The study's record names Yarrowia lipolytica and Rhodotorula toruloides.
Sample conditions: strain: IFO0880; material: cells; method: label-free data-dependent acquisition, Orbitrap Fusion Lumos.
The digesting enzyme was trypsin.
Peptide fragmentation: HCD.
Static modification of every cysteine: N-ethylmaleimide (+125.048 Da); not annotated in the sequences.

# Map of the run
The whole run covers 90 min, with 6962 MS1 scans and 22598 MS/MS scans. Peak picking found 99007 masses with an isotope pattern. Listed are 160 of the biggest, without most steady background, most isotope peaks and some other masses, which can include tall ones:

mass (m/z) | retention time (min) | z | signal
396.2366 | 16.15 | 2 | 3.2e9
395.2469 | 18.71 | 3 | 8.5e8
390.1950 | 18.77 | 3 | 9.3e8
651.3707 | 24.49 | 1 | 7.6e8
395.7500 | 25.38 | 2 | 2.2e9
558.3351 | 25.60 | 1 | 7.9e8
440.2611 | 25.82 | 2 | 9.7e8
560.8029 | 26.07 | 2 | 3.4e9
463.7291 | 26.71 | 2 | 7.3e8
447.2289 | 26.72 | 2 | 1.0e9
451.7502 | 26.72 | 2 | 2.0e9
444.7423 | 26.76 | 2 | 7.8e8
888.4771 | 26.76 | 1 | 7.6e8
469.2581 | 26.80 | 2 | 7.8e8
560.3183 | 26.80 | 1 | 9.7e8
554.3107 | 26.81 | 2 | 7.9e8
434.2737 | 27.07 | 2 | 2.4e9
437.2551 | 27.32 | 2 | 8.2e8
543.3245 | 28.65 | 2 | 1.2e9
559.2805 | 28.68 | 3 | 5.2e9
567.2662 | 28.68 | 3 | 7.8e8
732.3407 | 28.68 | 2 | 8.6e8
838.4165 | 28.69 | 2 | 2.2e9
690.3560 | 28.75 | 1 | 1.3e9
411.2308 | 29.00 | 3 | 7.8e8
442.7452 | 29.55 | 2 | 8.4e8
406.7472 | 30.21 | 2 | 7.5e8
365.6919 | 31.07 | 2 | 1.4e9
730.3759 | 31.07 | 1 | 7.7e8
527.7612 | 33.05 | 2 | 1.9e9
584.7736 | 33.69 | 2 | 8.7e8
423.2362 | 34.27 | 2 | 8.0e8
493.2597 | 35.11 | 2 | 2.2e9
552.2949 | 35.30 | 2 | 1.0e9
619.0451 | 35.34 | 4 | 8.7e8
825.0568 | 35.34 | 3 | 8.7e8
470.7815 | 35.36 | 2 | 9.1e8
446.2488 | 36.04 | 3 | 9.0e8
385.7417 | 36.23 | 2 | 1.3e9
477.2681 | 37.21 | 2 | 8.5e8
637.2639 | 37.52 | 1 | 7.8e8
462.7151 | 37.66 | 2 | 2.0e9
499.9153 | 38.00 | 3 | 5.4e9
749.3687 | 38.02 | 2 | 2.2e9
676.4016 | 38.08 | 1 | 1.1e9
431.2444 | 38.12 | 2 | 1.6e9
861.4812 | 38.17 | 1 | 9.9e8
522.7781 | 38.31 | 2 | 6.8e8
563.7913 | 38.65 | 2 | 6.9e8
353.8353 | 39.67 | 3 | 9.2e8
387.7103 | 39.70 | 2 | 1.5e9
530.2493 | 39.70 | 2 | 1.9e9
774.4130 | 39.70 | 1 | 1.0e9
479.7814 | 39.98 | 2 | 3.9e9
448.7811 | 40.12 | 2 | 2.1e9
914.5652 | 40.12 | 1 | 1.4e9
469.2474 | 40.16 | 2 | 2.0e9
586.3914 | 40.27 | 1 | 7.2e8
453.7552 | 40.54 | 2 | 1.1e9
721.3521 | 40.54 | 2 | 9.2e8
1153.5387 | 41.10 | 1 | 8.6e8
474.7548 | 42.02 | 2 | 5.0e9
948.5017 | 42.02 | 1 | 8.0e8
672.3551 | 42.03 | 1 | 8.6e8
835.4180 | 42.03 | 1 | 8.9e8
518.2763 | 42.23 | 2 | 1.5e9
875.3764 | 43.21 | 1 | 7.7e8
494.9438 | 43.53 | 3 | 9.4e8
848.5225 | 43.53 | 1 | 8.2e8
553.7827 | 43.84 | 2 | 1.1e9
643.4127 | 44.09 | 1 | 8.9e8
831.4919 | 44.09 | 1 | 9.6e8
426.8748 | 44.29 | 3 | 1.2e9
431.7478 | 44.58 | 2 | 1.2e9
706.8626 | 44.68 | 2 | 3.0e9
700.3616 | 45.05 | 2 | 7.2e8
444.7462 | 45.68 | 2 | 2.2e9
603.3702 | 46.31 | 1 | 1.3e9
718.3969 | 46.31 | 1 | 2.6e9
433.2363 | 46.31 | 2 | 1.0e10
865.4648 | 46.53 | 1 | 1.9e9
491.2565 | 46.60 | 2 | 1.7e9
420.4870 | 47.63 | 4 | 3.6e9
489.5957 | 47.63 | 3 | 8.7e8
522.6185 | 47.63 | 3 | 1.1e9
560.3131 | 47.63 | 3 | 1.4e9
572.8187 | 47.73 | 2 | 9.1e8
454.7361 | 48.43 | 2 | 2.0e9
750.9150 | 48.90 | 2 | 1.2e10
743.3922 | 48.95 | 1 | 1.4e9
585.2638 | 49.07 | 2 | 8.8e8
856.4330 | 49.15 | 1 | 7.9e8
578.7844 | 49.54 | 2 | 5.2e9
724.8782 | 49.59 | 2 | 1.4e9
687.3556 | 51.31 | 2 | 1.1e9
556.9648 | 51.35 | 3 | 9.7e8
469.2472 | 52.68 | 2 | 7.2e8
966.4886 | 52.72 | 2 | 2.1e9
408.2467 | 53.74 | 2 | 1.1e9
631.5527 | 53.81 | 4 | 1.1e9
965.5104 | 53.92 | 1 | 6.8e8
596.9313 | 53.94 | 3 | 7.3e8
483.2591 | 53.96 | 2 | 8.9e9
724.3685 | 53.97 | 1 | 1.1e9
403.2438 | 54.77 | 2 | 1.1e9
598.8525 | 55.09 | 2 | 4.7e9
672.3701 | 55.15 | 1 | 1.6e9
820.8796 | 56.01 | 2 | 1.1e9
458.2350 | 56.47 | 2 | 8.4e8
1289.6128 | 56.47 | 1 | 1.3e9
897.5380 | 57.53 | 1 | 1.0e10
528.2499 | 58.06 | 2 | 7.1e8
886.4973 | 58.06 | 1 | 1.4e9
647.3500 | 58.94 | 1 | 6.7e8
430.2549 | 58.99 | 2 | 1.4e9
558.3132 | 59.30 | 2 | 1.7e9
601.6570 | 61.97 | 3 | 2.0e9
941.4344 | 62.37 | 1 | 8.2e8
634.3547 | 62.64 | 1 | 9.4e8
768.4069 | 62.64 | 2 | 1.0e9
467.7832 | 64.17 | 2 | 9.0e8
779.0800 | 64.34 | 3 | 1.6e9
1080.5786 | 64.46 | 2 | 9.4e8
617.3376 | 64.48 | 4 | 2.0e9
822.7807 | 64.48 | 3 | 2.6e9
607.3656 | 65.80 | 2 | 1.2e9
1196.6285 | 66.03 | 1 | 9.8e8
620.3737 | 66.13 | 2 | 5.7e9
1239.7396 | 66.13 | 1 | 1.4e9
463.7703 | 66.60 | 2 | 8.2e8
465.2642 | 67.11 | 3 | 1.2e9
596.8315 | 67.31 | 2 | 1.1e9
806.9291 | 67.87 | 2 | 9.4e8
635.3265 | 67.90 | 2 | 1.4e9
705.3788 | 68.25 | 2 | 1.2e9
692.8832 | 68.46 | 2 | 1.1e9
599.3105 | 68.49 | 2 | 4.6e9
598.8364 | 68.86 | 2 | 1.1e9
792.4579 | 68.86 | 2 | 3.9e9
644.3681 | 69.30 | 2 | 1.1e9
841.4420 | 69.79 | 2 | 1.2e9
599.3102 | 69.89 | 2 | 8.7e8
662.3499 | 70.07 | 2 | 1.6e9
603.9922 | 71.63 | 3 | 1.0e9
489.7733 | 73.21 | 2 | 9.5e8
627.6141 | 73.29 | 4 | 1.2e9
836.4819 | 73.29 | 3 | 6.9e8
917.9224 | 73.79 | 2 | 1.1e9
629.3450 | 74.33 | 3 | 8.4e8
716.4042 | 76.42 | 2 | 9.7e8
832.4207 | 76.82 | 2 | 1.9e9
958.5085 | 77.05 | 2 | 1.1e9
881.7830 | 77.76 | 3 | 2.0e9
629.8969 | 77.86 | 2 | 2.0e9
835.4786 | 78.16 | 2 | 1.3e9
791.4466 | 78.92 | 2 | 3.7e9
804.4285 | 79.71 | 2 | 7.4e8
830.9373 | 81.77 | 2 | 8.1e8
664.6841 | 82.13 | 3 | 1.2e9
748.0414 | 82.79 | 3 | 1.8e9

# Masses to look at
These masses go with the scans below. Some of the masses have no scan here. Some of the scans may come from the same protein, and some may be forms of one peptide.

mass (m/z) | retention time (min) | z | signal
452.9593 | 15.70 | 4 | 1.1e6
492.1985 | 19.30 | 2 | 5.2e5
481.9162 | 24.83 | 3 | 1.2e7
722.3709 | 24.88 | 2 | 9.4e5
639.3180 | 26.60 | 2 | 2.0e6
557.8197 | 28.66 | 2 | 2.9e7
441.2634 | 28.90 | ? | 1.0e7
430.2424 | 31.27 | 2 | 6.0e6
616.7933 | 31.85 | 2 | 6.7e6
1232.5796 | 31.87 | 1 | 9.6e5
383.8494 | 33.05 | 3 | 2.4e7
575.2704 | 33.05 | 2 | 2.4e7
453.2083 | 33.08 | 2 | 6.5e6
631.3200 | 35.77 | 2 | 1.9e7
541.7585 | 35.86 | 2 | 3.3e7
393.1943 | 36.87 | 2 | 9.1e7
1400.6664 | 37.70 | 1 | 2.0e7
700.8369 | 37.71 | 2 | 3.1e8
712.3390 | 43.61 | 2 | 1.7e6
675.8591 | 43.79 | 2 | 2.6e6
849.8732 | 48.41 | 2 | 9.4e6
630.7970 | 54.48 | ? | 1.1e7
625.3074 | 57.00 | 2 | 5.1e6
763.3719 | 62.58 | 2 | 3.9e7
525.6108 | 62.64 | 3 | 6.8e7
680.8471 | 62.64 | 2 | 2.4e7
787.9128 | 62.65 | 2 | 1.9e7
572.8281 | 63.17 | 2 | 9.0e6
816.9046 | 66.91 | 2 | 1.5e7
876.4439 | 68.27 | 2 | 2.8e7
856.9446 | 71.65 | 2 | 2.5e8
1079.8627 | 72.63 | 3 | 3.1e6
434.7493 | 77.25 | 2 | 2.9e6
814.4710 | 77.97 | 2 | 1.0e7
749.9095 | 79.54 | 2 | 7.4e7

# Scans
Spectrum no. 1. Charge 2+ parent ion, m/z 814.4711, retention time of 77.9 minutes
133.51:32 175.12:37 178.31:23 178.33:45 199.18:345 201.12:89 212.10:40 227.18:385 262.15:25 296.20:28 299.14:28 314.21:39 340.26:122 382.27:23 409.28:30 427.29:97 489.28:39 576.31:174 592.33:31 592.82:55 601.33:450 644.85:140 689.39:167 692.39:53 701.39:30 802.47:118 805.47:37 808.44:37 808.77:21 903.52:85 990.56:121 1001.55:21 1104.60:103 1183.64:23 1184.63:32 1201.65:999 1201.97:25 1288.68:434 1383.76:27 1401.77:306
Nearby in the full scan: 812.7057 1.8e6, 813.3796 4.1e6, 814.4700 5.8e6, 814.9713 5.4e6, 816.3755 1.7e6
What it could be: {"LILSPNSTLISNLSR": "99%"}
Protein: Uncharacterized protein (FGENESH: predicted gene_5.224, A0A0K3CD47)
Interpreted peaks: y1 = 175.12, a2 = 199.18, int(LS) = 201.12, int(PN) = 212.10, b2 = 227.18, y2 = 262.15, int(ILS-H2O) = 296.20, int(SPN) = 299.14, int(ILS) = 314.21, b3 = 340.26, b4-H2O = 409.28, b4 = 427.29, y4 = 489.28, y5 = 576.31, y11-H2O^2 = 592.33, y11-NH3^2 = 592.82, y11^2 = 601.33, y12^2 = 644.85, y6 = 689.39, y13-H2O^2 = 692.39, y13^2 = 701.39, y7 = 802.47, precursor-H2O^2 = 805.47, y8 = 903.52, y9 = 990.56, y10 = 1104.60, y11-H2O = 1183.64, y11-NH3 = 1184.63, y11 = 1201.65, y12 = 1288.68, y13-H2O = 1383.76, y13 = 1401.77

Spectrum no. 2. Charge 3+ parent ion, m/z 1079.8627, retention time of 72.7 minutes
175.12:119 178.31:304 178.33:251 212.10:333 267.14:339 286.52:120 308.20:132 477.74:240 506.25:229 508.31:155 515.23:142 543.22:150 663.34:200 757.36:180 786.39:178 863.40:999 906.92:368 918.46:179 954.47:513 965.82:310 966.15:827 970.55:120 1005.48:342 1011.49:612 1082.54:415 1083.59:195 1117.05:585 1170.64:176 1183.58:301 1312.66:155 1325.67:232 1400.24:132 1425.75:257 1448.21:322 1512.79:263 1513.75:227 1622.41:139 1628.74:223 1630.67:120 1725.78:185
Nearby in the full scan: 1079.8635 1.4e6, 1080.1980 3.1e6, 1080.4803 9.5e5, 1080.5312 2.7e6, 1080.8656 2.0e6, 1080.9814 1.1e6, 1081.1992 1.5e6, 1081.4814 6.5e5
What it could be: {"GGPMPGPGGPLSPPLISPN(deam)GMAATAGPASSTQHAR": "90%"}
Protein: Uncharacterized protein (FGENESH: predicted gene_3.182, A0A0K3CBF9)
Interpreted peaks: y1 = 175.12, b3 = 212.10, y9^2 = 477.74, y10^2 = 506.25, int(PPLIS) = 508.31, int(PN(deam)GMAA) = 543.22, y14^2 = 663.34, y16^2 = 757.36, y7 = 786.39, y18^2 = 863.40, y19^2 = 906.92, b11 = 918.46, y9 = 954.47, b12 = 1005.48, y10 = 1011.49, y11 = 1082.54, y23^2 = 1117.05, y12 = 1183.58, b15 = 1312.66, y14 = 1325.67, b16 = 1425.75, y31^2 = 1448.21, b17 = 1512.79, y17 = 1628.74, y18 = 1725.78

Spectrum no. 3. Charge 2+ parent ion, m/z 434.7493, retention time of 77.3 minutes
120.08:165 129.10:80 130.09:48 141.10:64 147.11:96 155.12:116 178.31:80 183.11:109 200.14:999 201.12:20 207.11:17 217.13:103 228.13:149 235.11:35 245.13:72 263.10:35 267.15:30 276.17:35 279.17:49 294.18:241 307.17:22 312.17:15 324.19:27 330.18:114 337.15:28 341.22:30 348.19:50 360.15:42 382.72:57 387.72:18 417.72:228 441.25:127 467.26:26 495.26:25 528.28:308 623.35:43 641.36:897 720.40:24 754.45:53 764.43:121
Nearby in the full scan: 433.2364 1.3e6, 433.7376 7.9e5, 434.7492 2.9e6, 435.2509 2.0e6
What it could be: {"NILSFFK": "99%"}
Protein: RNA helicase (RHTO0S_03e12684g, A0A061ANK5)
Interpreted peaks: immonium F = 120.08, y1-H2O = 129.10, y1-NH3 = 130.09, y1 = 147.11, int(LS-H2O) = 183.11, a2 = 200.14, int(LS) = 201.12, int(SF-CO) = 207.11, b2 = 228.13, int(SF) = 235.11, y2-H2O = 276.17, y2 = 294.18, b3-NH3 = 324.19, int(LSF-H2O) = 330.18, b3 = 341.22, int(LSF) = 348.19, y3 = 441.25, int(LSFF) = 495.26, y4 = 528.28, y5-H2O = 623.35, y5 = 641.36, y6 = 754.45

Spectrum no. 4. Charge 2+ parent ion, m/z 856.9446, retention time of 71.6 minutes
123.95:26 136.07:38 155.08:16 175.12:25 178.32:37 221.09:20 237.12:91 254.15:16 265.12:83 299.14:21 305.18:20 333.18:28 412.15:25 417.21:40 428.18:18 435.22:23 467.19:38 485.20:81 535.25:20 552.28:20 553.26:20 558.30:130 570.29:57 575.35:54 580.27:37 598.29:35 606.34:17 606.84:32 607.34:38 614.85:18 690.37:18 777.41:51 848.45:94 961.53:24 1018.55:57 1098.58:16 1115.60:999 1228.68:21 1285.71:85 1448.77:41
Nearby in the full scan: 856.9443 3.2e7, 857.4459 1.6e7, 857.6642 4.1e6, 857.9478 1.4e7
What it could be: {"TYYGLPGLASDTVTVR": "99%"}
Protein: Proteasome subunit beta (AAT19DRAFT_13129, A0A061AVP2)
Interpreted peaks: immonium Y = 136.07, int(PG) = 155.08, y1 = 175.12, int(YG) = 221.09, a2 = 237.12, b2 = 265.12, b3 = 428.18, b4-H2O = 467.19, b4 = 485.20, y11^2 = 558.30, a5 = 570.29, y5 = 575.35, b5-H2O = 580.27, b5 = 598.29, y12-NH3^2 = 606.34, y12^2 = 614.85, y6 = 690.37, y7 = 777.41, y8 = 848.45, y9 = 961.53, y10 = 1018.55, y11-NH3 = 1098.58, y11 = 1115.60, y12 = 1228.68, y13 = 1285.71, y14 = 1448.77

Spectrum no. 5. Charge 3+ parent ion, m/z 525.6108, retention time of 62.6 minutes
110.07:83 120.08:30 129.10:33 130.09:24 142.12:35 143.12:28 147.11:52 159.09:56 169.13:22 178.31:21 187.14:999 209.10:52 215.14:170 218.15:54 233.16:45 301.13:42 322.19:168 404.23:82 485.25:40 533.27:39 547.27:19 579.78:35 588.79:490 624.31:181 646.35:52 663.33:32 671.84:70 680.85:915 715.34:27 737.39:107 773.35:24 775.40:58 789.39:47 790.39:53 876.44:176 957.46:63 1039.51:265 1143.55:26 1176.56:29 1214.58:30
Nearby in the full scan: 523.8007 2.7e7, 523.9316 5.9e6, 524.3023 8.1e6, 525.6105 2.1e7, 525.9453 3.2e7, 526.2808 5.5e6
What it could be: {"TILAHYTELEWAK": "99%"}
Protein: Putative cystathionine gamma-synthase (FGENESH: predicted gene_16.105, A0A0K3CQE2)
Interpreted peaks: immonium H = 110.07, y1-H2O = 129.10, y1-NH3 = 130.09, y1 = 147.11, immonium W = 159.09, a2 = 187.14, int(AH) = 209.10, b2 = 215.14, y2 = 218.15, int(HY) = 301.13, int(LAH) = 322.19, y3 = 404.23, int(LAHY) = 485.25, y4 = 533.27, y9-H2O^2 = 579.78, y9^2 = 588.79, y10^2 = 624.31, y5 = 646.35, y11-H2O^2 = 671.84, y11^2 = 680.85, y12^2 = 737.39, y6 = 775.40, y7 = 876.44, y8 = 1039.51, y9 = 1176.56

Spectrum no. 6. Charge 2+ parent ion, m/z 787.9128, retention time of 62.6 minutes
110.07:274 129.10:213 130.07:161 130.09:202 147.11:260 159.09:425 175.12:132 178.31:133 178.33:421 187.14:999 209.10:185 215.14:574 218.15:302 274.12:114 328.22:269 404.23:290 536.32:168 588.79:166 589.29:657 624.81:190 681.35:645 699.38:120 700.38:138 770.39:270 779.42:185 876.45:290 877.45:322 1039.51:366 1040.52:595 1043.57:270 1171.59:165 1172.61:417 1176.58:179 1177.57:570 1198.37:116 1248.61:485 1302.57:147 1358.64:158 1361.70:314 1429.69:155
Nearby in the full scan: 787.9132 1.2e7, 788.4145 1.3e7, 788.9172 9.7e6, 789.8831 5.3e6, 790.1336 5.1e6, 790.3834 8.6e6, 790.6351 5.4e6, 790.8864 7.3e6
The same neutral mass as scan 5, at another charge and at about the same time. Shared peaks include that scan's b2, y1, y2, y3, y7, y8, y9 and y9^2.
What it could be: {"TILAHYTELEWAK": "99%"}
Protein: Putative cystathionine gamma-synthase (FGENESH: predicted gene_16.105, A0A0K3CQE2)
Interpreted peaks: immonium H = 110.07, y1-H2O = 129.10, y1-NH3 = 130.09, y1 = 147.11, immonium W = 159.09, a2 = 187.14, int(AH) = 209.10, b2 = 215.14, y2 = 218.15, b3 = 328.22, y3 = 404.23, b5 = 536.32, y9^2 = 588.79, b6 = 699.38, y7 = 876.45, y7 isotope = 877.45, y8 = 1039.51, b10 = 1171.59, y9 = 1176.58

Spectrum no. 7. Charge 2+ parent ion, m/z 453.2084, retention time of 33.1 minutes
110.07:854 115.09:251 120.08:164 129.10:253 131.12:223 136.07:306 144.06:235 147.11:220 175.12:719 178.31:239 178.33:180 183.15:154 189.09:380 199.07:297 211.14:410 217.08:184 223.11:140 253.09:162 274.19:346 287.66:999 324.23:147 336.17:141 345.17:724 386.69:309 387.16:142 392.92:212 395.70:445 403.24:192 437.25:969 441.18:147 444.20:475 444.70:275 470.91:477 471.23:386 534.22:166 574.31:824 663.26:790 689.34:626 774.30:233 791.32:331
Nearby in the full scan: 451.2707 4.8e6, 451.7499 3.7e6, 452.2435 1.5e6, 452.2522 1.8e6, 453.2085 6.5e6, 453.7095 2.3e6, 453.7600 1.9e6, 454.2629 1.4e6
What it could be: {"DTDHYVR": "99%"}
Protein: Uncharacterized protein (FGENESH: predicted gene_5.224, A0A0K3CD47)
Interpreted peaks: immonium H = 110.07, immonium Y = 136.07, y1 = 175.12, a2 = 189.09, b2-H2O = 199.07, b2 = 217.08, int(DH) = 253.09, y2 = 274.19, y4^2 = 287.66, y5-H2O^2 = 336.17, y5^2 = 345.17, y6-H2O^2 = 386.69, y6^2 = 395.70, y3 = 437.25, precursor-H2O^2 = 444.20, precursor-NH3^2 = 444.70, y4 = 574.31, y5 = 689.34

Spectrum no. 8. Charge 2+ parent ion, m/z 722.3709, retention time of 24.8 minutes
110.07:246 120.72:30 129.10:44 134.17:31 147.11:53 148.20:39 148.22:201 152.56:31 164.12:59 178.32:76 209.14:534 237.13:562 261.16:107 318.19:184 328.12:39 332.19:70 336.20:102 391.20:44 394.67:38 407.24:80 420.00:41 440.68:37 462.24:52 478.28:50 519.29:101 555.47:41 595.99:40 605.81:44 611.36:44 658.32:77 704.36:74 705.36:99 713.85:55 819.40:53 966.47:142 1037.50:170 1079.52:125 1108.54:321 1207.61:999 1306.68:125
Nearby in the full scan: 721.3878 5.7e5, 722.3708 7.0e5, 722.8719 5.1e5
What it could be: {"HVVAAFNADSERK": "99%"}
Protein: Uncharacterized protein (FGENESH: predicted gene_5.224, A0A0K3CD47)
Interpreted peaks: immonium H = 110.07, y1-H2O = 129.10, y1 = 147.11, a2 = 209.14, b2 = 237.13, b3-H2O = 318.19, b3 = 336.20, b4 = 407.24, b5 = 478.28, y4 = 519.29, y6 = 705.36, precursor-NH3^2 = 713.85, y7 = 819.40, y8 = 966.47, y9 = 1037.50, y10 = 1108.54, y11 = 1207.61, y12 = 1306.68

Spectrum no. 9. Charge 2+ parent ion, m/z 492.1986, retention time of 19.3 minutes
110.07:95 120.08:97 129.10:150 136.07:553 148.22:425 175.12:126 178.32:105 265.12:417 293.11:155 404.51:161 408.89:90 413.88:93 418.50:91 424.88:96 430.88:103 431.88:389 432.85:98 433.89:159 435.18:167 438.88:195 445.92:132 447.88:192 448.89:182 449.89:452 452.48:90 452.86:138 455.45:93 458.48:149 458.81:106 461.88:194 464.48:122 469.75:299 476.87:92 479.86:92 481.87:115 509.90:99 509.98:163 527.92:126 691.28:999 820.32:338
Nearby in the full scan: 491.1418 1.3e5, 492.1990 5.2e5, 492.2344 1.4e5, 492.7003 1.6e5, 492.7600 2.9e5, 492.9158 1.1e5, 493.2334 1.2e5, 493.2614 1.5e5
What it could be: {"YEGCSGSR": "85%", "another sequence or form": "15%"}
Protein: Cytoplasmic protein (AAT19DRAFT_16011, A0A2T0A5G9)
Interpreted peaks: immonium Y = 136.07, y1 = 175.12, a2 = 265.12, b2 = 293.11, y6 = 691.28, y7 = 820.32

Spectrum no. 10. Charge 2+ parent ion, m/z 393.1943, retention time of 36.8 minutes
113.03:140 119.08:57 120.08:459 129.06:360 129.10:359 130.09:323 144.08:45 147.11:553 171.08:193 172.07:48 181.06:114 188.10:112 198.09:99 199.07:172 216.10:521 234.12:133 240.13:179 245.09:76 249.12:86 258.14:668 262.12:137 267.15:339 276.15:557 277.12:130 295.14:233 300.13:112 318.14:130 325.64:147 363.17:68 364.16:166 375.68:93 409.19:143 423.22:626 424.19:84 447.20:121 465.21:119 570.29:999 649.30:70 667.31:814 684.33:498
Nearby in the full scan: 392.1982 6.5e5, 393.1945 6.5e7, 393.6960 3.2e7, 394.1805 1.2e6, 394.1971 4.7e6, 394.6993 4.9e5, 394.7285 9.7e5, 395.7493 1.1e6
What it could be: no confident match

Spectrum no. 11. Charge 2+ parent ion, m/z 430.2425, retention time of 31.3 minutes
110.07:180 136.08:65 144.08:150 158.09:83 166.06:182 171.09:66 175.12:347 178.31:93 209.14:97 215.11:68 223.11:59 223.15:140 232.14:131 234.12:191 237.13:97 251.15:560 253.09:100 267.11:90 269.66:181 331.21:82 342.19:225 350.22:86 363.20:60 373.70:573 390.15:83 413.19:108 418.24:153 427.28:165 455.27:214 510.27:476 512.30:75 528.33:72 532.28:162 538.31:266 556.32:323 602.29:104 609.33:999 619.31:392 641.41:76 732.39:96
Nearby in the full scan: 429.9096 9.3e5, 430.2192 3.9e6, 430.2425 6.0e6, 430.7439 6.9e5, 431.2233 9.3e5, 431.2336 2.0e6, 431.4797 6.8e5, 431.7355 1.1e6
What it could be: {"LHVFSTR": "98%"}
Protein: BY PROTMAP: gi|472587901|gb|EMS25397.1| 37S ribosomal protein [Rhodosporidium toruloides NP11] gi|647401595|emb|CDR47950.1| RHTO0S15e04082g1_1 [Rhodosporidium toruloides] (FGENESH: predicted gene_7.370, A0A0K3CEH6)
Interpreted peaks: immonium H = 110.07, y1-NH3 = 158.09, y1 = 175.12, int(HV-CO) = 209.14, a2 = 223.15, int(HV) = 237.13, b2 = 251.15, b3 = 350.22, y3 = 363.20, y6^2 = 373.70, y4 = 510.27, y5 = 609.33
Apparently also in the isolation window: RANITISNSVGR, charge 3, m/z 429.91; its peaks: y2 = 232.14, y3 = 331.21, b3 = 342.19, y4 = 418.24, b4 = 455.27, y5 = 532.28, b5 = 556.32, y6 = 619.31, y7 = 732.39

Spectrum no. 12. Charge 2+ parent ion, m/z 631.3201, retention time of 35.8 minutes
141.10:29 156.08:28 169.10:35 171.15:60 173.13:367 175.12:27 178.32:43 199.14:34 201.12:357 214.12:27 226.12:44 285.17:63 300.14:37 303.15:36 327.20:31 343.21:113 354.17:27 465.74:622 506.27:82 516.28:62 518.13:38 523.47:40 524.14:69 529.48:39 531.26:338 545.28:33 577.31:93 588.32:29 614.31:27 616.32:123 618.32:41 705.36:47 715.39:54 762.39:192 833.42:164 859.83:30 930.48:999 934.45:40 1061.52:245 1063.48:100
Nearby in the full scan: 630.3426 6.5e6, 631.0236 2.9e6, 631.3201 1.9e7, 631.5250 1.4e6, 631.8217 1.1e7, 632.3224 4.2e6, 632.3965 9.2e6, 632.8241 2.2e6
What it could be: {"TVMPAGQAYPAR": "99%"}
Protein: Proteolipid membrane potential modulator-domain containing protein (AAT19DRAFT_9498, A0A2T0A2C3)
Interpreted peaks: int(PA-CO) = 141.10, int(PA) = 169.10, a2 = 173.13, y1 = 175.12, b2 = 201.12, int(PAG) = 226.12, int(MPA) = 300.14, y3 = 343.21, int(PAGQ) = 354.17, y9^2 = 465.74, y4 = 506.27, y10^2 = 531.26, y5 = 577.31, y6 = 705.36, y7 = 762.39, y8 = 833.42, y9 = 930.48, y10 = 1061.52

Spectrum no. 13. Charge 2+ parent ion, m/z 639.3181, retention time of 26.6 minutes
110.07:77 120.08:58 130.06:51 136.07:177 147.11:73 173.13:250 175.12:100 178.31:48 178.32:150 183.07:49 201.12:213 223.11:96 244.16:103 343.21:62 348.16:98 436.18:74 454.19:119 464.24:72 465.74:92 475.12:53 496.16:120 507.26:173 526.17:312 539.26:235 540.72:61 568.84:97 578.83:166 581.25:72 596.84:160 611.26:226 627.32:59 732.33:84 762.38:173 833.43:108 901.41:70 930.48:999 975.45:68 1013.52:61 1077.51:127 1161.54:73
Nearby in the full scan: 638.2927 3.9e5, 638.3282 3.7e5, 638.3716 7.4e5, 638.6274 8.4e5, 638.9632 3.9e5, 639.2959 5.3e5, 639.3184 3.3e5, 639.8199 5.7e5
Relative to scan 12, this peptide measures about 16.00 Da heavier. Recurring here: scan 12's b2, y1, y3, y7, y8, y9 and y9^2. Moved by the same mass, divided by the ion's charge: scan 12's y10 to 1077.51, y10^2 to 539.26.
What it could be: {"TVM(ox)PAGQAYPAR": "99%"}
Protein: Proteolipid membrane potential modulator-domain containing protein (AAT19DRAFT_9498, A0A2T0A2C3)
Interpreted peaks: immonium Y = 136.07, a2 = 173.13, y1 = 175.12, b2 = 201.12, y3 = 343.21, b3 = 348.16, y9^2 = 465.74, y10-CH4SO^2 = 507.26, y10^2 = 539.26, y7 = 762.38, y8 = 833.43, y9 = 930.48, y10 = 1077.51

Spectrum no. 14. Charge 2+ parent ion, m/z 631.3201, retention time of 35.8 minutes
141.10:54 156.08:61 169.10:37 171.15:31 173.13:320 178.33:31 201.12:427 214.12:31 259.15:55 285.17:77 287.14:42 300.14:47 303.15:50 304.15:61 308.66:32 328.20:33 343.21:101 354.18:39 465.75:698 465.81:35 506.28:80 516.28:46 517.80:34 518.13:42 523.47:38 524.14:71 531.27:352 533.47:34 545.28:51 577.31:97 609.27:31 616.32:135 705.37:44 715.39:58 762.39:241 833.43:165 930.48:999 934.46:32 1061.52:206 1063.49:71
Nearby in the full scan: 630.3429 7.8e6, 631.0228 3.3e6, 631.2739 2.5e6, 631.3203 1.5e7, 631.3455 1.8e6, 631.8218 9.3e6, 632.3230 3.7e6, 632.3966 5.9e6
Same precursor as scan 12 and at about the same time. Shared peaks include that scan's y5, y6, y7, y8, y9, y9^2, y10 and y10^2.
What it could be: {"TVMPAGQAYPAR": "99%"}
Protein: Proteolipid membrane potential modulator-domain containing protein (AAT19DRAFT_9498, A0A2T0A2C3)
Interpreted peaks: int(PA-CO) = 141.10, int(PA) = 169.10, a2 = 173.13, b2 = 201.12, int(MPA) = 300.14, y3 = 343.21, int(PAGQ) = 354.18, y9^2 = 465.75, y4 = 506.28, y10^2 = 531.27, y5 = 577.31, y6 = 705.37, y7 = 762.39, y8 = 833.43, y9 = 930.48, y10 = 1061.52

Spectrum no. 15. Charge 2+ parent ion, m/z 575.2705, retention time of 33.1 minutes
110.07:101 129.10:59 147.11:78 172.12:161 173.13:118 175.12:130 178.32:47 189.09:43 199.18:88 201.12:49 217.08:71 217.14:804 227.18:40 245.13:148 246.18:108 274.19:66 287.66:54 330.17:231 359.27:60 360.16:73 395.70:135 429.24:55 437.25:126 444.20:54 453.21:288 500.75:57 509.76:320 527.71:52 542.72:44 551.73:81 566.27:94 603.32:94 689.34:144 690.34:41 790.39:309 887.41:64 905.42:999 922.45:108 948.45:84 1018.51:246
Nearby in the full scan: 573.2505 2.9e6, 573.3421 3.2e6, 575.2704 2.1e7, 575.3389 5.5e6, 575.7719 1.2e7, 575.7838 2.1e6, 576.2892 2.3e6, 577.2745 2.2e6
Compared with scan 7, this peptide measures about 244.12 Da heavier. The two peak together, so the shorter may have broken off the longer in the ion source. Shared peaks include scan 7's y1, y2, y3, y4^2, y5 and y6^2.
What it could be: {"MLDTDHYVR": "99%"}
Protein: Uncharacterized protein (FGENESH: predicted gene_5.224, A0A0K3CD47)
Interpreted peaks: immonium H = 110.07, y1 = 175.12, int(DT-CO) = 189.09, int(DT) = 217.08, a2 = 217.14, b2 = 245.13, y2 = 274.19, y4^2 = 287.66, int(LDT) = 330.17, b3 = 360.16, y6^2 = 395.70, y3 = 437.25, y7-H2O^2 = 444.20, y7^2 = 453.21, y8-H2O^2 = 500.75, y8^2 = 509.76, precursor-H2O^2 = 566.27, y5 = 689.34, y6 = 790.39, y7-H2O = 887.41, y7 = 905.42, y8 = 1018.51

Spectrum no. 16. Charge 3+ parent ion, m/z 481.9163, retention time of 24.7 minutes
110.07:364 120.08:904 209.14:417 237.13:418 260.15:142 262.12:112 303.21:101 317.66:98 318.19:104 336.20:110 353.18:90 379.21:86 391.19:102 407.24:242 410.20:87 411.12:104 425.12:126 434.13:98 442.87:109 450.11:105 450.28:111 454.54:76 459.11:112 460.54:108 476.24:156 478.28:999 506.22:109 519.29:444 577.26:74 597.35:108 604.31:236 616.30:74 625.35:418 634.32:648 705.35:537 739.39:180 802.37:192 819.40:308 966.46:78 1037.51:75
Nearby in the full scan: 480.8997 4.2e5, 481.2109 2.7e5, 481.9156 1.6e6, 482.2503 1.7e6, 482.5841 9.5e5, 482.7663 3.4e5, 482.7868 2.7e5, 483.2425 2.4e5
The same neutral mass as scan 8, in a different charge state and at about the same time. Shared peaks include scan 8's b3, b4, b5, y4, y6, y7, y8 and y9.
What it could be: {"HVVAAFNADSERK": "99%"}
Protein: Uncharacterized protein (FGENESH: predicted gene_5.224, A0A0K3CD47)
Interpreted peaks: immonium H = 110.07, immonium F = 120.08, a2 = 209.14, b2 = 237.13, y4^2 = 260.15, int(FN) = 262.12, y2 = 303.21, y5^2 = 317.66, b3-H2O = 318.19, b3 = 336.20, y6^2 = 353.18, b4 = 407.24, y7^2 = 410.20, a5 = 450.28, precursor-NH3^3 = 476.24, b5 = 478.28, y4 = 519.29, a6 = 597.35, y11^2 = 604.31, y5-H2O = 616.30, b6 = 625.35, y5 = 634.32, y6 = 705.35, b7 = 739.39, y7-NH3 = 802.37, y7 = 819.40, y8 = 966.46, y9 = 1037.51

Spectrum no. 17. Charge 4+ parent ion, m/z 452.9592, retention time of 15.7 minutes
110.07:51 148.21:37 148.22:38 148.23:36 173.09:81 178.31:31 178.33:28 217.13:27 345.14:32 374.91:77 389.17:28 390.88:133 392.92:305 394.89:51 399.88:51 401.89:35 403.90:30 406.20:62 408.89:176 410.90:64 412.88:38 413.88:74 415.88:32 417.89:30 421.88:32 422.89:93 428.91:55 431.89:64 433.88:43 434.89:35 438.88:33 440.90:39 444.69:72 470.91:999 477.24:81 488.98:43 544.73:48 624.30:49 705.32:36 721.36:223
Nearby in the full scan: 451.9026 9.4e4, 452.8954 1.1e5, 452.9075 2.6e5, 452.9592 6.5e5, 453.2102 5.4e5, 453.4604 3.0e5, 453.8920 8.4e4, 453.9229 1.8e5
What it could be: unknown

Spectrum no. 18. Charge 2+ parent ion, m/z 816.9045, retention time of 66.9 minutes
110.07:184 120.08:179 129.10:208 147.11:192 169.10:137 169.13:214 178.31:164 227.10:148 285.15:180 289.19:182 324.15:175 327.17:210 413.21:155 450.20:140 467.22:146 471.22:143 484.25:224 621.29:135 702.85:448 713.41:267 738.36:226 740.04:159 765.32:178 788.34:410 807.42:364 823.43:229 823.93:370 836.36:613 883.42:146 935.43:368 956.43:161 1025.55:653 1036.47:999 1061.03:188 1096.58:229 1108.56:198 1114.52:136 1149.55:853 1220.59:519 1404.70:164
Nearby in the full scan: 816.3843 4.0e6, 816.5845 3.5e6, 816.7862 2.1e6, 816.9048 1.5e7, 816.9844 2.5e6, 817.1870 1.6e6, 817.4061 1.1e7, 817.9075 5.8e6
What it could be: {"LGNQALTVACNFEK": "99%"}
Protein: Proteasome subunit beta (AAT19DRAFT_13129, A0A061AVP2)
Interpreted peaks: immonium F = 120.08, y1-H2O = 129.10, y1 = 147.11, b3 = 285.15, b4 = 413.21, b5-NH3 = 467.22, b5 = 484.25, y5 = 765.32, y6 = 836.36, y7 = 935.43, y8 = 1036.47, y9 = 1149.55, y10 = 1220.59

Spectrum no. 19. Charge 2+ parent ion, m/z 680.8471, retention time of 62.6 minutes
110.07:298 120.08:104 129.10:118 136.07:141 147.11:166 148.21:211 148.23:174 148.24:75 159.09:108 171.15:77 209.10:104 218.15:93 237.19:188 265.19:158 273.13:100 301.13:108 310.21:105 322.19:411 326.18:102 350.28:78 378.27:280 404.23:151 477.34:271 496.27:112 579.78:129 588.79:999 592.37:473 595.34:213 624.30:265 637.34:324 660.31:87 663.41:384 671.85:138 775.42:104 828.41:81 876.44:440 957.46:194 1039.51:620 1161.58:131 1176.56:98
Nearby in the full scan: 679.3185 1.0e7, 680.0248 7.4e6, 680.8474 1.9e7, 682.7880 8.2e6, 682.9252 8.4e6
Against scan 5, the neutral mass is about 214.13 Da lighter. The two peak together, so the shorter may have broken off the longer in the ion source. The peaks in common include that scan's y1, y2, y3, y7, y8, y9, y9^2 and y10^2.
What it could be: {"LAHYTELEWAK": "99%"}
Protein: Putative cystathionine gamma-synthase (FGENESH: predicted gene_16.105, A0A0K3CQE2)
Interpreted peaks: immonium H = 110.07, y1-H2O = 129.10, immonium Y = 136.07, y1 = 147.11, immonium W = 159.09, int(AH) = 209.10, y2 = 218.15, int(HY-CO) = 273.13, int(HY) = 301.13, b3 = 322.19, y3 = 404.23, y9-H2O^2 = 579.78, y9^2 = 588.79, y10^2 = 624.30, precursor-H2O^2 = 671.85, y7 = 876.44, b8 = 957.46, y8 = 1039.51, y9 = 1176.56

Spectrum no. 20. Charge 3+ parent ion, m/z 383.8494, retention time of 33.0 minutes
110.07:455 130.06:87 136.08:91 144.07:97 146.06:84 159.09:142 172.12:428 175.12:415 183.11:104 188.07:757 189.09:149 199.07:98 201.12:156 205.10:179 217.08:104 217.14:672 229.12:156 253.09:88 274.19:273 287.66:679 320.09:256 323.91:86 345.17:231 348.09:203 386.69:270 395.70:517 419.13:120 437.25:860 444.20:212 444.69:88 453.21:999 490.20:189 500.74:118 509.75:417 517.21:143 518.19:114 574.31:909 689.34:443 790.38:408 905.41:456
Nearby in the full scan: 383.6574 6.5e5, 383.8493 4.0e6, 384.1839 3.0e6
The same neutral mass as scan 15, in a different charge state and at about the same time. Shared peaks include scan 15's y3, y4^2, y5, y6, y6^2, y7, y7^2 and y8^2.
What it could be: {"MLDTDHYVR": "99%"}
Protein: Uncharacterized protein (FGENESH: predicted gene_5.224, A0A0K3CD47)
Interpreted peaks: immonium H = 110.07, immonium Y = 136.08, y1 = 175.12, int(DT-CO) = 189.09, int(DT-H2O) = 199.07, int(LD-CO) = 201.12, int(DT) = 217.08, a2 = 217.14, int(LD) = 229.12, int(DH) = 253.09, y2 = 274.19, y4^2 = 287.66, y5^2 = 345.17, y6-H2O^2 = 386.69, y6^2 = 395.70, y3 = 437.25, y7-H2O^2 = 444.20, y7-NH3^2 = 444.69, y7^2 = 453.21, y8-H2O^2 = 500.74, y8^2 = 509.75, y4 = 574.31, y5 = 689.34, y6 = 790.38, y7 = 905.41

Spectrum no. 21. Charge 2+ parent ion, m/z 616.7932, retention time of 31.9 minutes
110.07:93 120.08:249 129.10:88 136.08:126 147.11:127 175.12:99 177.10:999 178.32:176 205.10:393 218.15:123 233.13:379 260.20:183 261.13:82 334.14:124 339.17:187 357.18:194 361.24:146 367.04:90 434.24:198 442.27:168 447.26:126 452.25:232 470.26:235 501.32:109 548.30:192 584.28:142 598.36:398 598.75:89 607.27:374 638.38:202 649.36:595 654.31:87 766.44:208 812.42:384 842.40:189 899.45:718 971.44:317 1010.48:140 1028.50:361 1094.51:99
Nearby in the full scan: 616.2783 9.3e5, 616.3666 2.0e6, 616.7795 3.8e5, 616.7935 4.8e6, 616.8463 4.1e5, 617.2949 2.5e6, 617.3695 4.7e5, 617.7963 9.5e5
What it could be: {"GFESYTTTQAK": "99%"}
Protein: BY PROTMAP: gi|472585603|gb|EMS23154.1| splicing factor U2AF 65 kDa subunit [Rhodosporidium toruloides NP11] gi|647400712|emb|CDR46411.1| RHTO0S12e04170g1_1 [Rhodosporidium toruloides] (FGENESH: predicted gene_14.93, A0A0K3CPQ8)
Interpreted peaks: immonium F = 120.08, y1-H2O = 129.10, immonium Y = 136.08, y1 = 147.11, a2 = 177.10, b2 = 205.10, y2 = 218.15, b3 = 334.14, y4 = 447.26, y5 = 548.30, y6 = 649.36, y7 = 812.42, y8 = 899.45, y9-H2O = 1010.48, y9 = 1028.50

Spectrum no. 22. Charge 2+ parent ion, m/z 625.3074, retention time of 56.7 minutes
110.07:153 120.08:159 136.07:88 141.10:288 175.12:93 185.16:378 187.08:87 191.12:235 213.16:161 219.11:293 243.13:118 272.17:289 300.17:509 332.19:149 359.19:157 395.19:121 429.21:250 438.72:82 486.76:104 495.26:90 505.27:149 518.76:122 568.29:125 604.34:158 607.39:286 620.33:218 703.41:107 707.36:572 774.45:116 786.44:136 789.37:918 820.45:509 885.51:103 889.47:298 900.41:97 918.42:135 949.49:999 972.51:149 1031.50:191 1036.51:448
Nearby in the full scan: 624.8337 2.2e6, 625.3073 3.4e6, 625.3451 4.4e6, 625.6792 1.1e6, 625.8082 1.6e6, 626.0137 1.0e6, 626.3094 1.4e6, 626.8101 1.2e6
What it could be: {"AFLEPGFEPDK": "90%"}
Protein: Uncharacterized protein (FGENESH: predicted gene_5.224, A0A0K3CD47)
Interpreted peaks: immonium F = 120.08, a2 = 191.12, b2 = 219.11, b3 = 332.19, y3 = 359.19, y7^2 = 395.19, y7 = 789.37, y8-H2O = 900.41, y8 = 918.42, y9 = 1031.50
Apparently also in the isolation window: LWELSSGTTVR, charge 2, m/z 624.83; its peaks: y1 = 175.12, b2 = 300.17, b3 = 429.21, y6 = 620.33, y7 = 707.36, y8 = 820.45, y9 = 949.49

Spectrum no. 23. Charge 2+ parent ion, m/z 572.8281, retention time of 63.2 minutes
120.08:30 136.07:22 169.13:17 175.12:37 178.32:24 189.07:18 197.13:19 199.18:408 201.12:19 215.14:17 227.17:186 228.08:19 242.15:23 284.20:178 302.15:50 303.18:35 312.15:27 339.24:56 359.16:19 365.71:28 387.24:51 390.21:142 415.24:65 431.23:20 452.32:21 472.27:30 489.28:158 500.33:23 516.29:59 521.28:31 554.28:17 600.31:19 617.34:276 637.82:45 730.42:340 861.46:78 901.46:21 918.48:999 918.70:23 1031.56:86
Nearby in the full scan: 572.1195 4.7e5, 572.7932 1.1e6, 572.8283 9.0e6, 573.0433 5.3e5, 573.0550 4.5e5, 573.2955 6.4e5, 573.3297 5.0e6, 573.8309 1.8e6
What it could be: {"LLGMLQVSGAR": "99%"}
Protein: Uncharacterized protein (FGENESH: predicted gene_3.182, A0A0K3CBF9)
Interpreted peaks: y1 = 175.12, int(GM) = 189.07, a2 = 199.18, b2 = 227.17, int(LQ) = 242.15, b3 = 284.20, int(LGM) = 302.15, y3 = 303.18, y7^2 = 365.71, a4 = 387.24, y4 = 390.21, b4 = 415.24, y8^2 = 431.23, y5 = 489.28, y10^2 = 516.29, y6-NH3 = 600.31, y6 = 617.34, y7 = 730.42, y8 = 861.46, y9-NH3 = 901.46, y9 = 918.48, y10 = 1031.56

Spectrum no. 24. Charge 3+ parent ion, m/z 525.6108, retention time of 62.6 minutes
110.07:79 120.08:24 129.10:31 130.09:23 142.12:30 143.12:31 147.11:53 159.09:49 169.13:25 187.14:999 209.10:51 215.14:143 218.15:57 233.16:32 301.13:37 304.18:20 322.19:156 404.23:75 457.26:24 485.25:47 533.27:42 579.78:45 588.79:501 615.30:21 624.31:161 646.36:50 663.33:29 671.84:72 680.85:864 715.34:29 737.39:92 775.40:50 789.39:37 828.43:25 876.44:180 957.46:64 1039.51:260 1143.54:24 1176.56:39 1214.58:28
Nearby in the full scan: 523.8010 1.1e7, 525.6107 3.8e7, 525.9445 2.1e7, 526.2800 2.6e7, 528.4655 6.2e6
The same precursor as scan 5 and at about the same time. Recurring here: scan 5's y6, y7, y8, y9, y9^2, y10^2, y11^2 and y12^2.
What it could be: {"TILAHYTELEWAK": "99%"}
Protein: Putative cystathionine gamma-synthase (FGENESH: predicted gene_16.105, A0A0K3CQE2)
Interpreted peaks: immonium H = 110.07, y1-H2O = 129.10, y1-NH3 = 130.09, y1 = 147.11, immonium W = 159.09, a2 = 187.14, int(AH) = 209.10, b2 = 215.14, y2 = 218.15, int(HY) = 301.13, int(LAH) = 322.19, y3 = 404.23, int(LAHY) = 485.25, y4 = 533.27, y9-H2O^2 = 579.78, y9^2 = 588.79, y10-H2O^2 = 615.30, y10^2 = 624.31, y5 = 646.36, y11-H2O^2 = 671.84, y11^2 = 680.85, y12^2 = 737.39, y6 = 775.40, y7 = 876.44, y8 = 1039.51, y9 = 1176.56

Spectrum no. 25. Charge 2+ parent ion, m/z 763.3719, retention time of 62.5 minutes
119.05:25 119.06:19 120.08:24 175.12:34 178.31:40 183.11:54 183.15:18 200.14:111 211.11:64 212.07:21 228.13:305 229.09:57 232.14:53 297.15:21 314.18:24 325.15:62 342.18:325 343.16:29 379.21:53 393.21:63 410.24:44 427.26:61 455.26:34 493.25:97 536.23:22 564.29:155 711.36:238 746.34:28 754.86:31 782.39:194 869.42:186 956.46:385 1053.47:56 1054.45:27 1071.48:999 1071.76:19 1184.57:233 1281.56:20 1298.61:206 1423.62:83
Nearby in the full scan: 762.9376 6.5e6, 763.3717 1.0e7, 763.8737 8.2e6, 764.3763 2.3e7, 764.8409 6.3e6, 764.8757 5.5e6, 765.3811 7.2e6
What it could be: {"LNNIDSSAFANFGR": "99%"}
Protein: Uncharacterized protein (FGENESH: predicted gene_3.182, A0A0K3CBF9)
Interpreted peaks: immonium F = 120.08, y1 = 175.12, a2 = 200.14, b2-NH3 = 211.11, b2 = 228.13, int(NN) = 229.09, y2 = 232.14, a3 = 314.18, b3-NH3 = 325.15, b3 = 342.18, int(NID) = 343.16, y3 = 379.21, a4 = 427.26, b4 = 455.26, y4 = 493.25, y5 = 564.29, y6 = 711.36, precursor-NH3^2 = 754.86, y7 = 782.39, y8 = 869.42, y9 = 956.46, y10-H2O = 1053.47, y10-NH3 = 1054.45, y10 = 1071.48, y11 = 1184.57, y12 = 1298.61

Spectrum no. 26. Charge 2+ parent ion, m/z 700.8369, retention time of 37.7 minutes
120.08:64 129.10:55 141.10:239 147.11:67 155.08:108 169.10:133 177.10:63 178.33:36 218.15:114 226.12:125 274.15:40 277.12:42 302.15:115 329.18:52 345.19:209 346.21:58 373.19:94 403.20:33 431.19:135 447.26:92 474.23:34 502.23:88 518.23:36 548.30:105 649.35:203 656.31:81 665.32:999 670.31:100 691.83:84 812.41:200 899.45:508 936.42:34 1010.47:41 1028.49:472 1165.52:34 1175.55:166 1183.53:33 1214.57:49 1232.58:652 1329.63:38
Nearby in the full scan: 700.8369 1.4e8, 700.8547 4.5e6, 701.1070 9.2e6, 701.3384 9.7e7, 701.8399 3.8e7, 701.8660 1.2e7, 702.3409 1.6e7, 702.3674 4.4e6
Compared with scan 21, the neutral mass is about 168.09 Da heavier. Shared peaks include that scan's y1, y2, y4, y5, y6, y7, y8 and y9. Shifted by that mass: scan 21's b2 to 373.19 (b4 here), b3 to 502.23 (b5 here).
What it could be: {"APGFESYTTTQAK": "99%"}
Protein: BY PROTMAP: gi|472585603|gb|EMS23154.1| splicing factor U2AF 65 kDa subunit [Rhodosporidium toruloides NP11] gi|647400712|emb|CDR46411.1| RHTO0S12e04170g1_1 [Rhodosporidium toruloides] (FGENESH: predicted gene_14.93, A0A0K3CPQ8)
Interpreted peaks: immonium F = 120.08, y1-H2O = 129.10, a2 = 141.10, y1 = 147.11, int(PG) = 155.08, b2 = 169.10, y2 = 218.15, b3 = 226.12, int(FE) = 277.12, int(PGF) = 302.15, y3-NH3 = 329.18, a4 = 345.19, y3 = 346.21, b4 = 373.19, int(PGFE) = 431.19, y4 = 447.26, a5 = 474.23, b5 = 502.23, int(PGFES) = 518.23, y5 = 548.30, y6 = 649.35, y12-H2O^2 = 656.31, y12^2 = 665.32, precursor-H2O^2 = 691.83, y7 = 812.41, y8 = 899.45, y9-H2O = 1010.47, y9 = 1028.49, b11-H2O = 1165.52, y10 = 1175.55, b11 = 1183.53, y11-H2O = 1214.57, y11 = 1232.58, y12 = 1329.63

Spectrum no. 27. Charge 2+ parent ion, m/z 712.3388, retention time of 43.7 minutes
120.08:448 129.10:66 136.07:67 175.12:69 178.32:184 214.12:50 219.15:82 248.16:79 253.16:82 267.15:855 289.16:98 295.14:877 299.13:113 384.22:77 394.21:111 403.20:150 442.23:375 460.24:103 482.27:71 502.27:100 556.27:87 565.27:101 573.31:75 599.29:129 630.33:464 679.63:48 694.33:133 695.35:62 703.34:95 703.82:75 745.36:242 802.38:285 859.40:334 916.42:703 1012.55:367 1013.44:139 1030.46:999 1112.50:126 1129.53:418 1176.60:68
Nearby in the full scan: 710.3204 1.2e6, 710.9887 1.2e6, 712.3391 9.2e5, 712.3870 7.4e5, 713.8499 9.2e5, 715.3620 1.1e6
What it could be: {"FFVNGGGN(deam)GAVNGGR": "99%"}
Protein: Putative cystathionine gamma-synthase (FGENESH: predicted gene_16.105, A0A0K3CQE2)
Interpreted peaks: immonium F = 120.08, y1 = 175.12, int(VN) = 214.12, a2 = 267.15, y3 = 289.16, b2 = 295.14, b3 = 394.21, y4 = 403.20, y5 = 502.27, b5 = 565.27, y6 = 573.31, y7 = 630.33, precursor-H2O^2 = 703.34, precursor-NH3^2 = 703.82, y8 = 745.36, y9 = 802.38, y10 = 859.40, y11 = 916.42, y12-NH3 = 1013.44, y12 = 1030.46, y13-NH3 = 1112.50, y13 = 1129.53

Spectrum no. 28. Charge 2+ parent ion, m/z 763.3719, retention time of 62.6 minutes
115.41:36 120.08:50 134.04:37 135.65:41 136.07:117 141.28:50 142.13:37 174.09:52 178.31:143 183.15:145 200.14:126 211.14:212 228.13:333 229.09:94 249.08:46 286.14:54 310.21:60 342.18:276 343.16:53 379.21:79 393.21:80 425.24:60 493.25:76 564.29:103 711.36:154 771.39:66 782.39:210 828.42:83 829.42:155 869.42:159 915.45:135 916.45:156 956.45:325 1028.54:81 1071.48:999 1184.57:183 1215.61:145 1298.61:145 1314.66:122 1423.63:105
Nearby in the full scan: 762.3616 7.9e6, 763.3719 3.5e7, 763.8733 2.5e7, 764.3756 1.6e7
Same precursor as scan 25 and at about the same time. Recurring here: that scan's y5, y6, y7, y8, y9, y10, y11 and y12.
What it could be: {"LNNIDSSAFANFGR": "99%"}
Protein: Uncharacterized protein (FGENESH: predicted gene_3.182, A0A0K3CBF9)
Interpreted peaks: immonium F = 120.08, a2 = 200.14, b2 = 228.13, int(NN) = 229.09, b3 = 342.18, int(NID) = 343.16, y3 = 379.21, y4 = 493.25, y5 = 564.29, y6 = 711.36, y7 = 782.39, y8 = 869.42, y9 = 956.45, y10 = 1071.48, y11 = 1184.57, y12 = 1298.61

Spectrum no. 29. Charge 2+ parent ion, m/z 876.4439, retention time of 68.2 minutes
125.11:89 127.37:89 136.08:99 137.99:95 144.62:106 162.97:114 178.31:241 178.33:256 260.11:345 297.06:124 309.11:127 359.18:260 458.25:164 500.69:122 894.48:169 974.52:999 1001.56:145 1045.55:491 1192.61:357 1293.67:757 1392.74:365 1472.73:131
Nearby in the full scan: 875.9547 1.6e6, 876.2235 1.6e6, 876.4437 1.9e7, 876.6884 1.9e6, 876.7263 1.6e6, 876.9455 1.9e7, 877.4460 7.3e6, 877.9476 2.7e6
What it could be: not identified

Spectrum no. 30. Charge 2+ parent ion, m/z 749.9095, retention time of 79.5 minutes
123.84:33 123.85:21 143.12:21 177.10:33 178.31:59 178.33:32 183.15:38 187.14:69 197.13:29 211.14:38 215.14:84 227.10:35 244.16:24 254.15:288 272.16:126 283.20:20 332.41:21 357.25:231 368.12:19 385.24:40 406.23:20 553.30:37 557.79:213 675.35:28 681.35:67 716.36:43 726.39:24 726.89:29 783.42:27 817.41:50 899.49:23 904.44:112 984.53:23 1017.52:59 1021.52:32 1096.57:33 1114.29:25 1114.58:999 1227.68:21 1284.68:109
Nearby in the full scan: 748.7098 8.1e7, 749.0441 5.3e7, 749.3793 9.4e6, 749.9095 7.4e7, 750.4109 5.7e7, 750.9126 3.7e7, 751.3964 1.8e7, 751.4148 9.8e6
What it could be: {"LTGLPLSTYFSATK": "99%"}
Protein: glycerol kinase (FGENESH: predicted gene_14.241, A0A0K3CQU6)
Interpreted peaks: int(LP-CO) = 183.15, a2 = 187.14, b2-H2O = 197.13, int(LP) = 211.14, b2 = 215.14, a3 = 244.16, b3-H2O = 254.15, b3 = 272.16, a4 = 357.25, b4 = 385.24, y4 = 406.23, y5 = 553.30, y10^2 = 557.79, y6 = 716.36, y7 = 817.41, y8 = 904.44, y9 = 1017.52, y10-H2O = 1096.57, y10 = 1114.58, y12 = 1284.68

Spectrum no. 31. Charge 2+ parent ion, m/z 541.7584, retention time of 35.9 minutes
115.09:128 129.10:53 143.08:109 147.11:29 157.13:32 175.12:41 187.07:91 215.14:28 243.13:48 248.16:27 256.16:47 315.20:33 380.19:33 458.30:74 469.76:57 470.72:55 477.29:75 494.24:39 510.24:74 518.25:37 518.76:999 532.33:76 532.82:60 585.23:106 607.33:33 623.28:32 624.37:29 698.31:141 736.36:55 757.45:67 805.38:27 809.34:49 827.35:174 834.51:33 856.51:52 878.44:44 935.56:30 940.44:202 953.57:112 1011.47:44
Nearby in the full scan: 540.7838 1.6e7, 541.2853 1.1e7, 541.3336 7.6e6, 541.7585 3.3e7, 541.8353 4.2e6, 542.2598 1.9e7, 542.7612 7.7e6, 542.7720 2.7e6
What it could be: no peptide assigned
Part of the spectrum fits: KPVGEIPLTK, charge 2, m/z 541.33; its peaks: y1 = 147.11, y2 = 248.16, y4 = 458.30, b6 = 624.37, y7 = 757.45, b8 = 834.51, y8 = 856.51, b9 = 935.56, y9 = 953.57

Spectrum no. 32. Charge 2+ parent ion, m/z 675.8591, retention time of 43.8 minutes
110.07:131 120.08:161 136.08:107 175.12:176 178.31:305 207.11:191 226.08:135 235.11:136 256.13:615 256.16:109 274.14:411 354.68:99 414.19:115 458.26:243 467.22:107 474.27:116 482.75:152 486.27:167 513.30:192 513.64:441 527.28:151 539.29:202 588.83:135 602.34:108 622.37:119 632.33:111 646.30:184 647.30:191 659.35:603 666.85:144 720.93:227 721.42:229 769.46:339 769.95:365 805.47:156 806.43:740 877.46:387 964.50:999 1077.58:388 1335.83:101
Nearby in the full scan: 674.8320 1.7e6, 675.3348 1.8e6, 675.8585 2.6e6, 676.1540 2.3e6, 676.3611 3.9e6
What it could be: {"SSVLSAFGGAGGGRK": "90%", "SSVLSAFGGGGAGRK": "10%"}
Another sequence also explains some of the peaks.
Protein: Uncharacterized protein (FGENESH: predicted gene_8.84, A0A0K3CHH2)
Interpreted peaks, assuming the first: immonium F = 120.08, b3-H2O = 256.13, b3 = 274.14, y5 = 474.27, y11^2 = 482.75, b6-H2O = 527.28, y12^2 = 539.29, y13^2 = 588.83, y7 = 602.34, y8 = 659.35, precursor-H2O^2 = 666.85, y9 = 806.43, y10 = 877.46, y11 = 964.50, y12 = 1077.58

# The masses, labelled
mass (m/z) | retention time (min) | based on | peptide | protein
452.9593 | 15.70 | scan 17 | unassigned | -
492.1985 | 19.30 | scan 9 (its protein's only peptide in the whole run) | YEGCSGSR | Cytoplasmic protein (A0A2T0A5G9) (rests on one peptide)
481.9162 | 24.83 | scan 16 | HVVAAFNADSERK | Uncharacterized protein (A0A0K3CD47)
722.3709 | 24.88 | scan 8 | HVVAAFNADSERK | Uncharacterized protein (A0A0K3CD47)
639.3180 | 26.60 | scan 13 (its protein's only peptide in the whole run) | TVM(ox)PAGQAYPAR | Proteolipid membrane potential modulator-domain containing protein (A0A2T0A2C3) (rests on one peptide)
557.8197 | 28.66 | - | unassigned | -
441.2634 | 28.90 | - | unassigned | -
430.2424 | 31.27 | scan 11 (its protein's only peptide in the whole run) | LHVFSTR | BY PROTMAP: gi|472587901|gb|EMS25397.1| 37S ribosomal protein [Rhodosporidium toruloides NP11] gi|647401595|emb|CDR47950.1| RHTO0S15e04082g1_1 [Rhodosporidium toruloides] (A0A0K3CEH6) (rests on one peptide)
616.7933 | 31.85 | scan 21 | GFESYTTTQAK | BY PROTMAP: gi|472585603|gb|EMS23154.1| splicing factor U2AF 65 kDa subunit [Rhodosporidium toruloides NP11] gi|647400712|emb|CDR46411.1| RHTO0S12e04170g1_1 [Rhodosporidium toruloides] (A0A0K3CPQ8)
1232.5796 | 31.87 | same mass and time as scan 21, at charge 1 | GFESYTTTQAK | BY PROTMAP: gi|472585603|gb|EMS23154.1| splicing factor U2AF 65 kDa subunit [Rhodosporidium toruloides NP11] gi|647400712|emb|CDR46411.1| RHTO0S12e04170g1_1 [Rhodosporidium toruloides] (A0A0K3CPQ8)
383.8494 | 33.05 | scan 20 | MLDTDHYVR | Uncharacterized protein (A0A0K3CD47)
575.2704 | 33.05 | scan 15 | MLDTDHYVR | Uncharacterized protein (A0A0K3CD47)
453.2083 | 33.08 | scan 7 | DTDHYVR | Uncharacterized protein (A0A0K3CD47)
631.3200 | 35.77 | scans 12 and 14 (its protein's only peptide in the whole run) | TVMPAGQAYPAR | Proteolipid membrane potential modulator-domain containing protein (A0A2T0A2C3) (rests on one peptide)
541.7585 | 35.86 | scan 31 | unassigned | -
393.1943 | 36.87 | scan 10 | unassigned | -
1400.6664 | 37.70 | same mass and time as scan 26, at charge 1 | APGFESYTTTQAK | BY PROTMAP: gi|472585603|gb|EMS23154.1| splicing factor U2AF 65 kDa subunit [Rhodosporidium toruloides NP11] gi|647400712|emb|CDR46411.1| RHTO0S12e04170g1_1 [Rhodosporidium toruloides] (A0A0K3CPQ8)
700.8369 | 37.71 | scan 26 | APGFESYTTTQAK | BY PROTMAP: gi|472585603|gb|EMS23154.1| splicing factor U2AF 65 kDa subunit [Rhodosporidium toruloides NP11] gi|647400712|emb|CDR46411.1| RHTO0S12e04170g1_1 [Rhodosporidium toruloides] (A0A0K3CPQ8)
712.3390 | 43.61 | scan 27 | FFVNGGGN(deam)GAVNGGR | Putative cystathionine gamma-synthase (A0A0K3CQE2)
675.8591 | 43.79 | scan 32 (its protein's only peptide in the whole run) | SSVLSAFGGAGGGRK | Uncharacterized protein (A0A0K3CHH2) (rests on one peptide)
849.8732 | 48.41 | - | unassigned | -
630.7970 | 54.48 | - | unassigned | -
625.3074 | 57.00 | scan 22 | AFLEPGFEPDK | Uncharacterized protein (A0A0K3CD47)
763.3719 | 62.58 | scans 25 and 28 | LNNIDSSAFANFGR | Uncharacterized protein (A0A0K3CBF9)
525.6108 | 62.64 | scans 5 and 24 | TILAHYTELEWAK | Putative cystathionine gamma-synthase (A0A0K3CQE2)
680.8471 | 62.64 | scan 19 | LAHYTELEWAK | Putative cystathionine gamma-synthase (A0A0K3CQE2)
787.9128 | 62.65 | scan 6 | TILAHYTELEWAK | Putative cystathionine gamma-synthase (A0A0K3CQE2)
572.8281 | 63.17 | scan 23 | LLGMLQVSGAR | Uncharacterized protein (A0A0K3CBF9)
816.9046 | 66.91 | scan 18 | LGNQALTVACNFEK | Proteasome subunit beta (A0A061AVP2)
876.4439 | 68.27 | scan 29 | unassigned | -
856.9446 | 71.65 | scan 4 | TYYGLPGLASDTVTVR | Proteasome subunit beta (A0A061AVP2)
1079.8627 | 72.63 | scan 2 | GGPMPGPGGPLSPPLISPN(deam)GMAATAGPASSTQHAR | Uncharacterized protein (A0A0K3CBF9)
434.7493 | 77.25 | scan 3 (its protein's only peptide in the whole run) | NILSFFK | RNA helicase (A0A061ANK5) (rests on one peptide)
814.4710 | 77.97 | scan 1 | LILSPNSTLISNLSR | Uncharacterized protein (A0A0K3CD47)
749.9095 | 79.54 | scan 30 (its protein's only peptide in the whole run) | LTGLPLSTYFSATK | glycerol kinase (A0A0K3CQU6) (rests on one peptide)

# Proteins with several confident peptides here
- Scans 1, 7, 8, 15, 16, 20 and 22: 5 peptides of Uncharacterized protein (FGENESH: predicted gene_5.224, A0A0K3CD47). These scans cover residues 284-298, 368-378, 395-407 and 743-751 of its 858 residues.
- Scans 2, 23, 25 and 28: 3 peptides of Uncharacterized protein (FGENESH: predicted gene_3.182, A0A0K3CBF9). These scans cover residues 79-92, 456-466 and 672-706 of its 819 residues.
- Scans 4 and 18: 2 peptides of Proteasome subunit beta (AAT19DRAFT_13129, A0A061AVP2). These scans cover residues 28-41 and 49-64 of its 204 residues.
- Scans 5, 6, 19, 24 and 27: 3 peptides of Putative cystathionine gamma-synthase (FGENESH: predicted gene_16.105, A0A0K3CQE2). These scans cover residues 210-224 and 715-727 of its 774 residues.
- Scans 21 and 26: 2 peptides of BY PROTMAP: gi|472585603|gb|EMS23154.1| splicing factor U2AF 65 kDa subunit [Rhodosporidium toruloides NP11] gi|647400712|emb|CDR46411.1| RHTO0S12e04170g1_1 [Rhodosporidium toruloides] (FGENESH: predicted gene_14.93, A0A0K3CPQ8). These scans cover residues 196-208 of its 610 residues.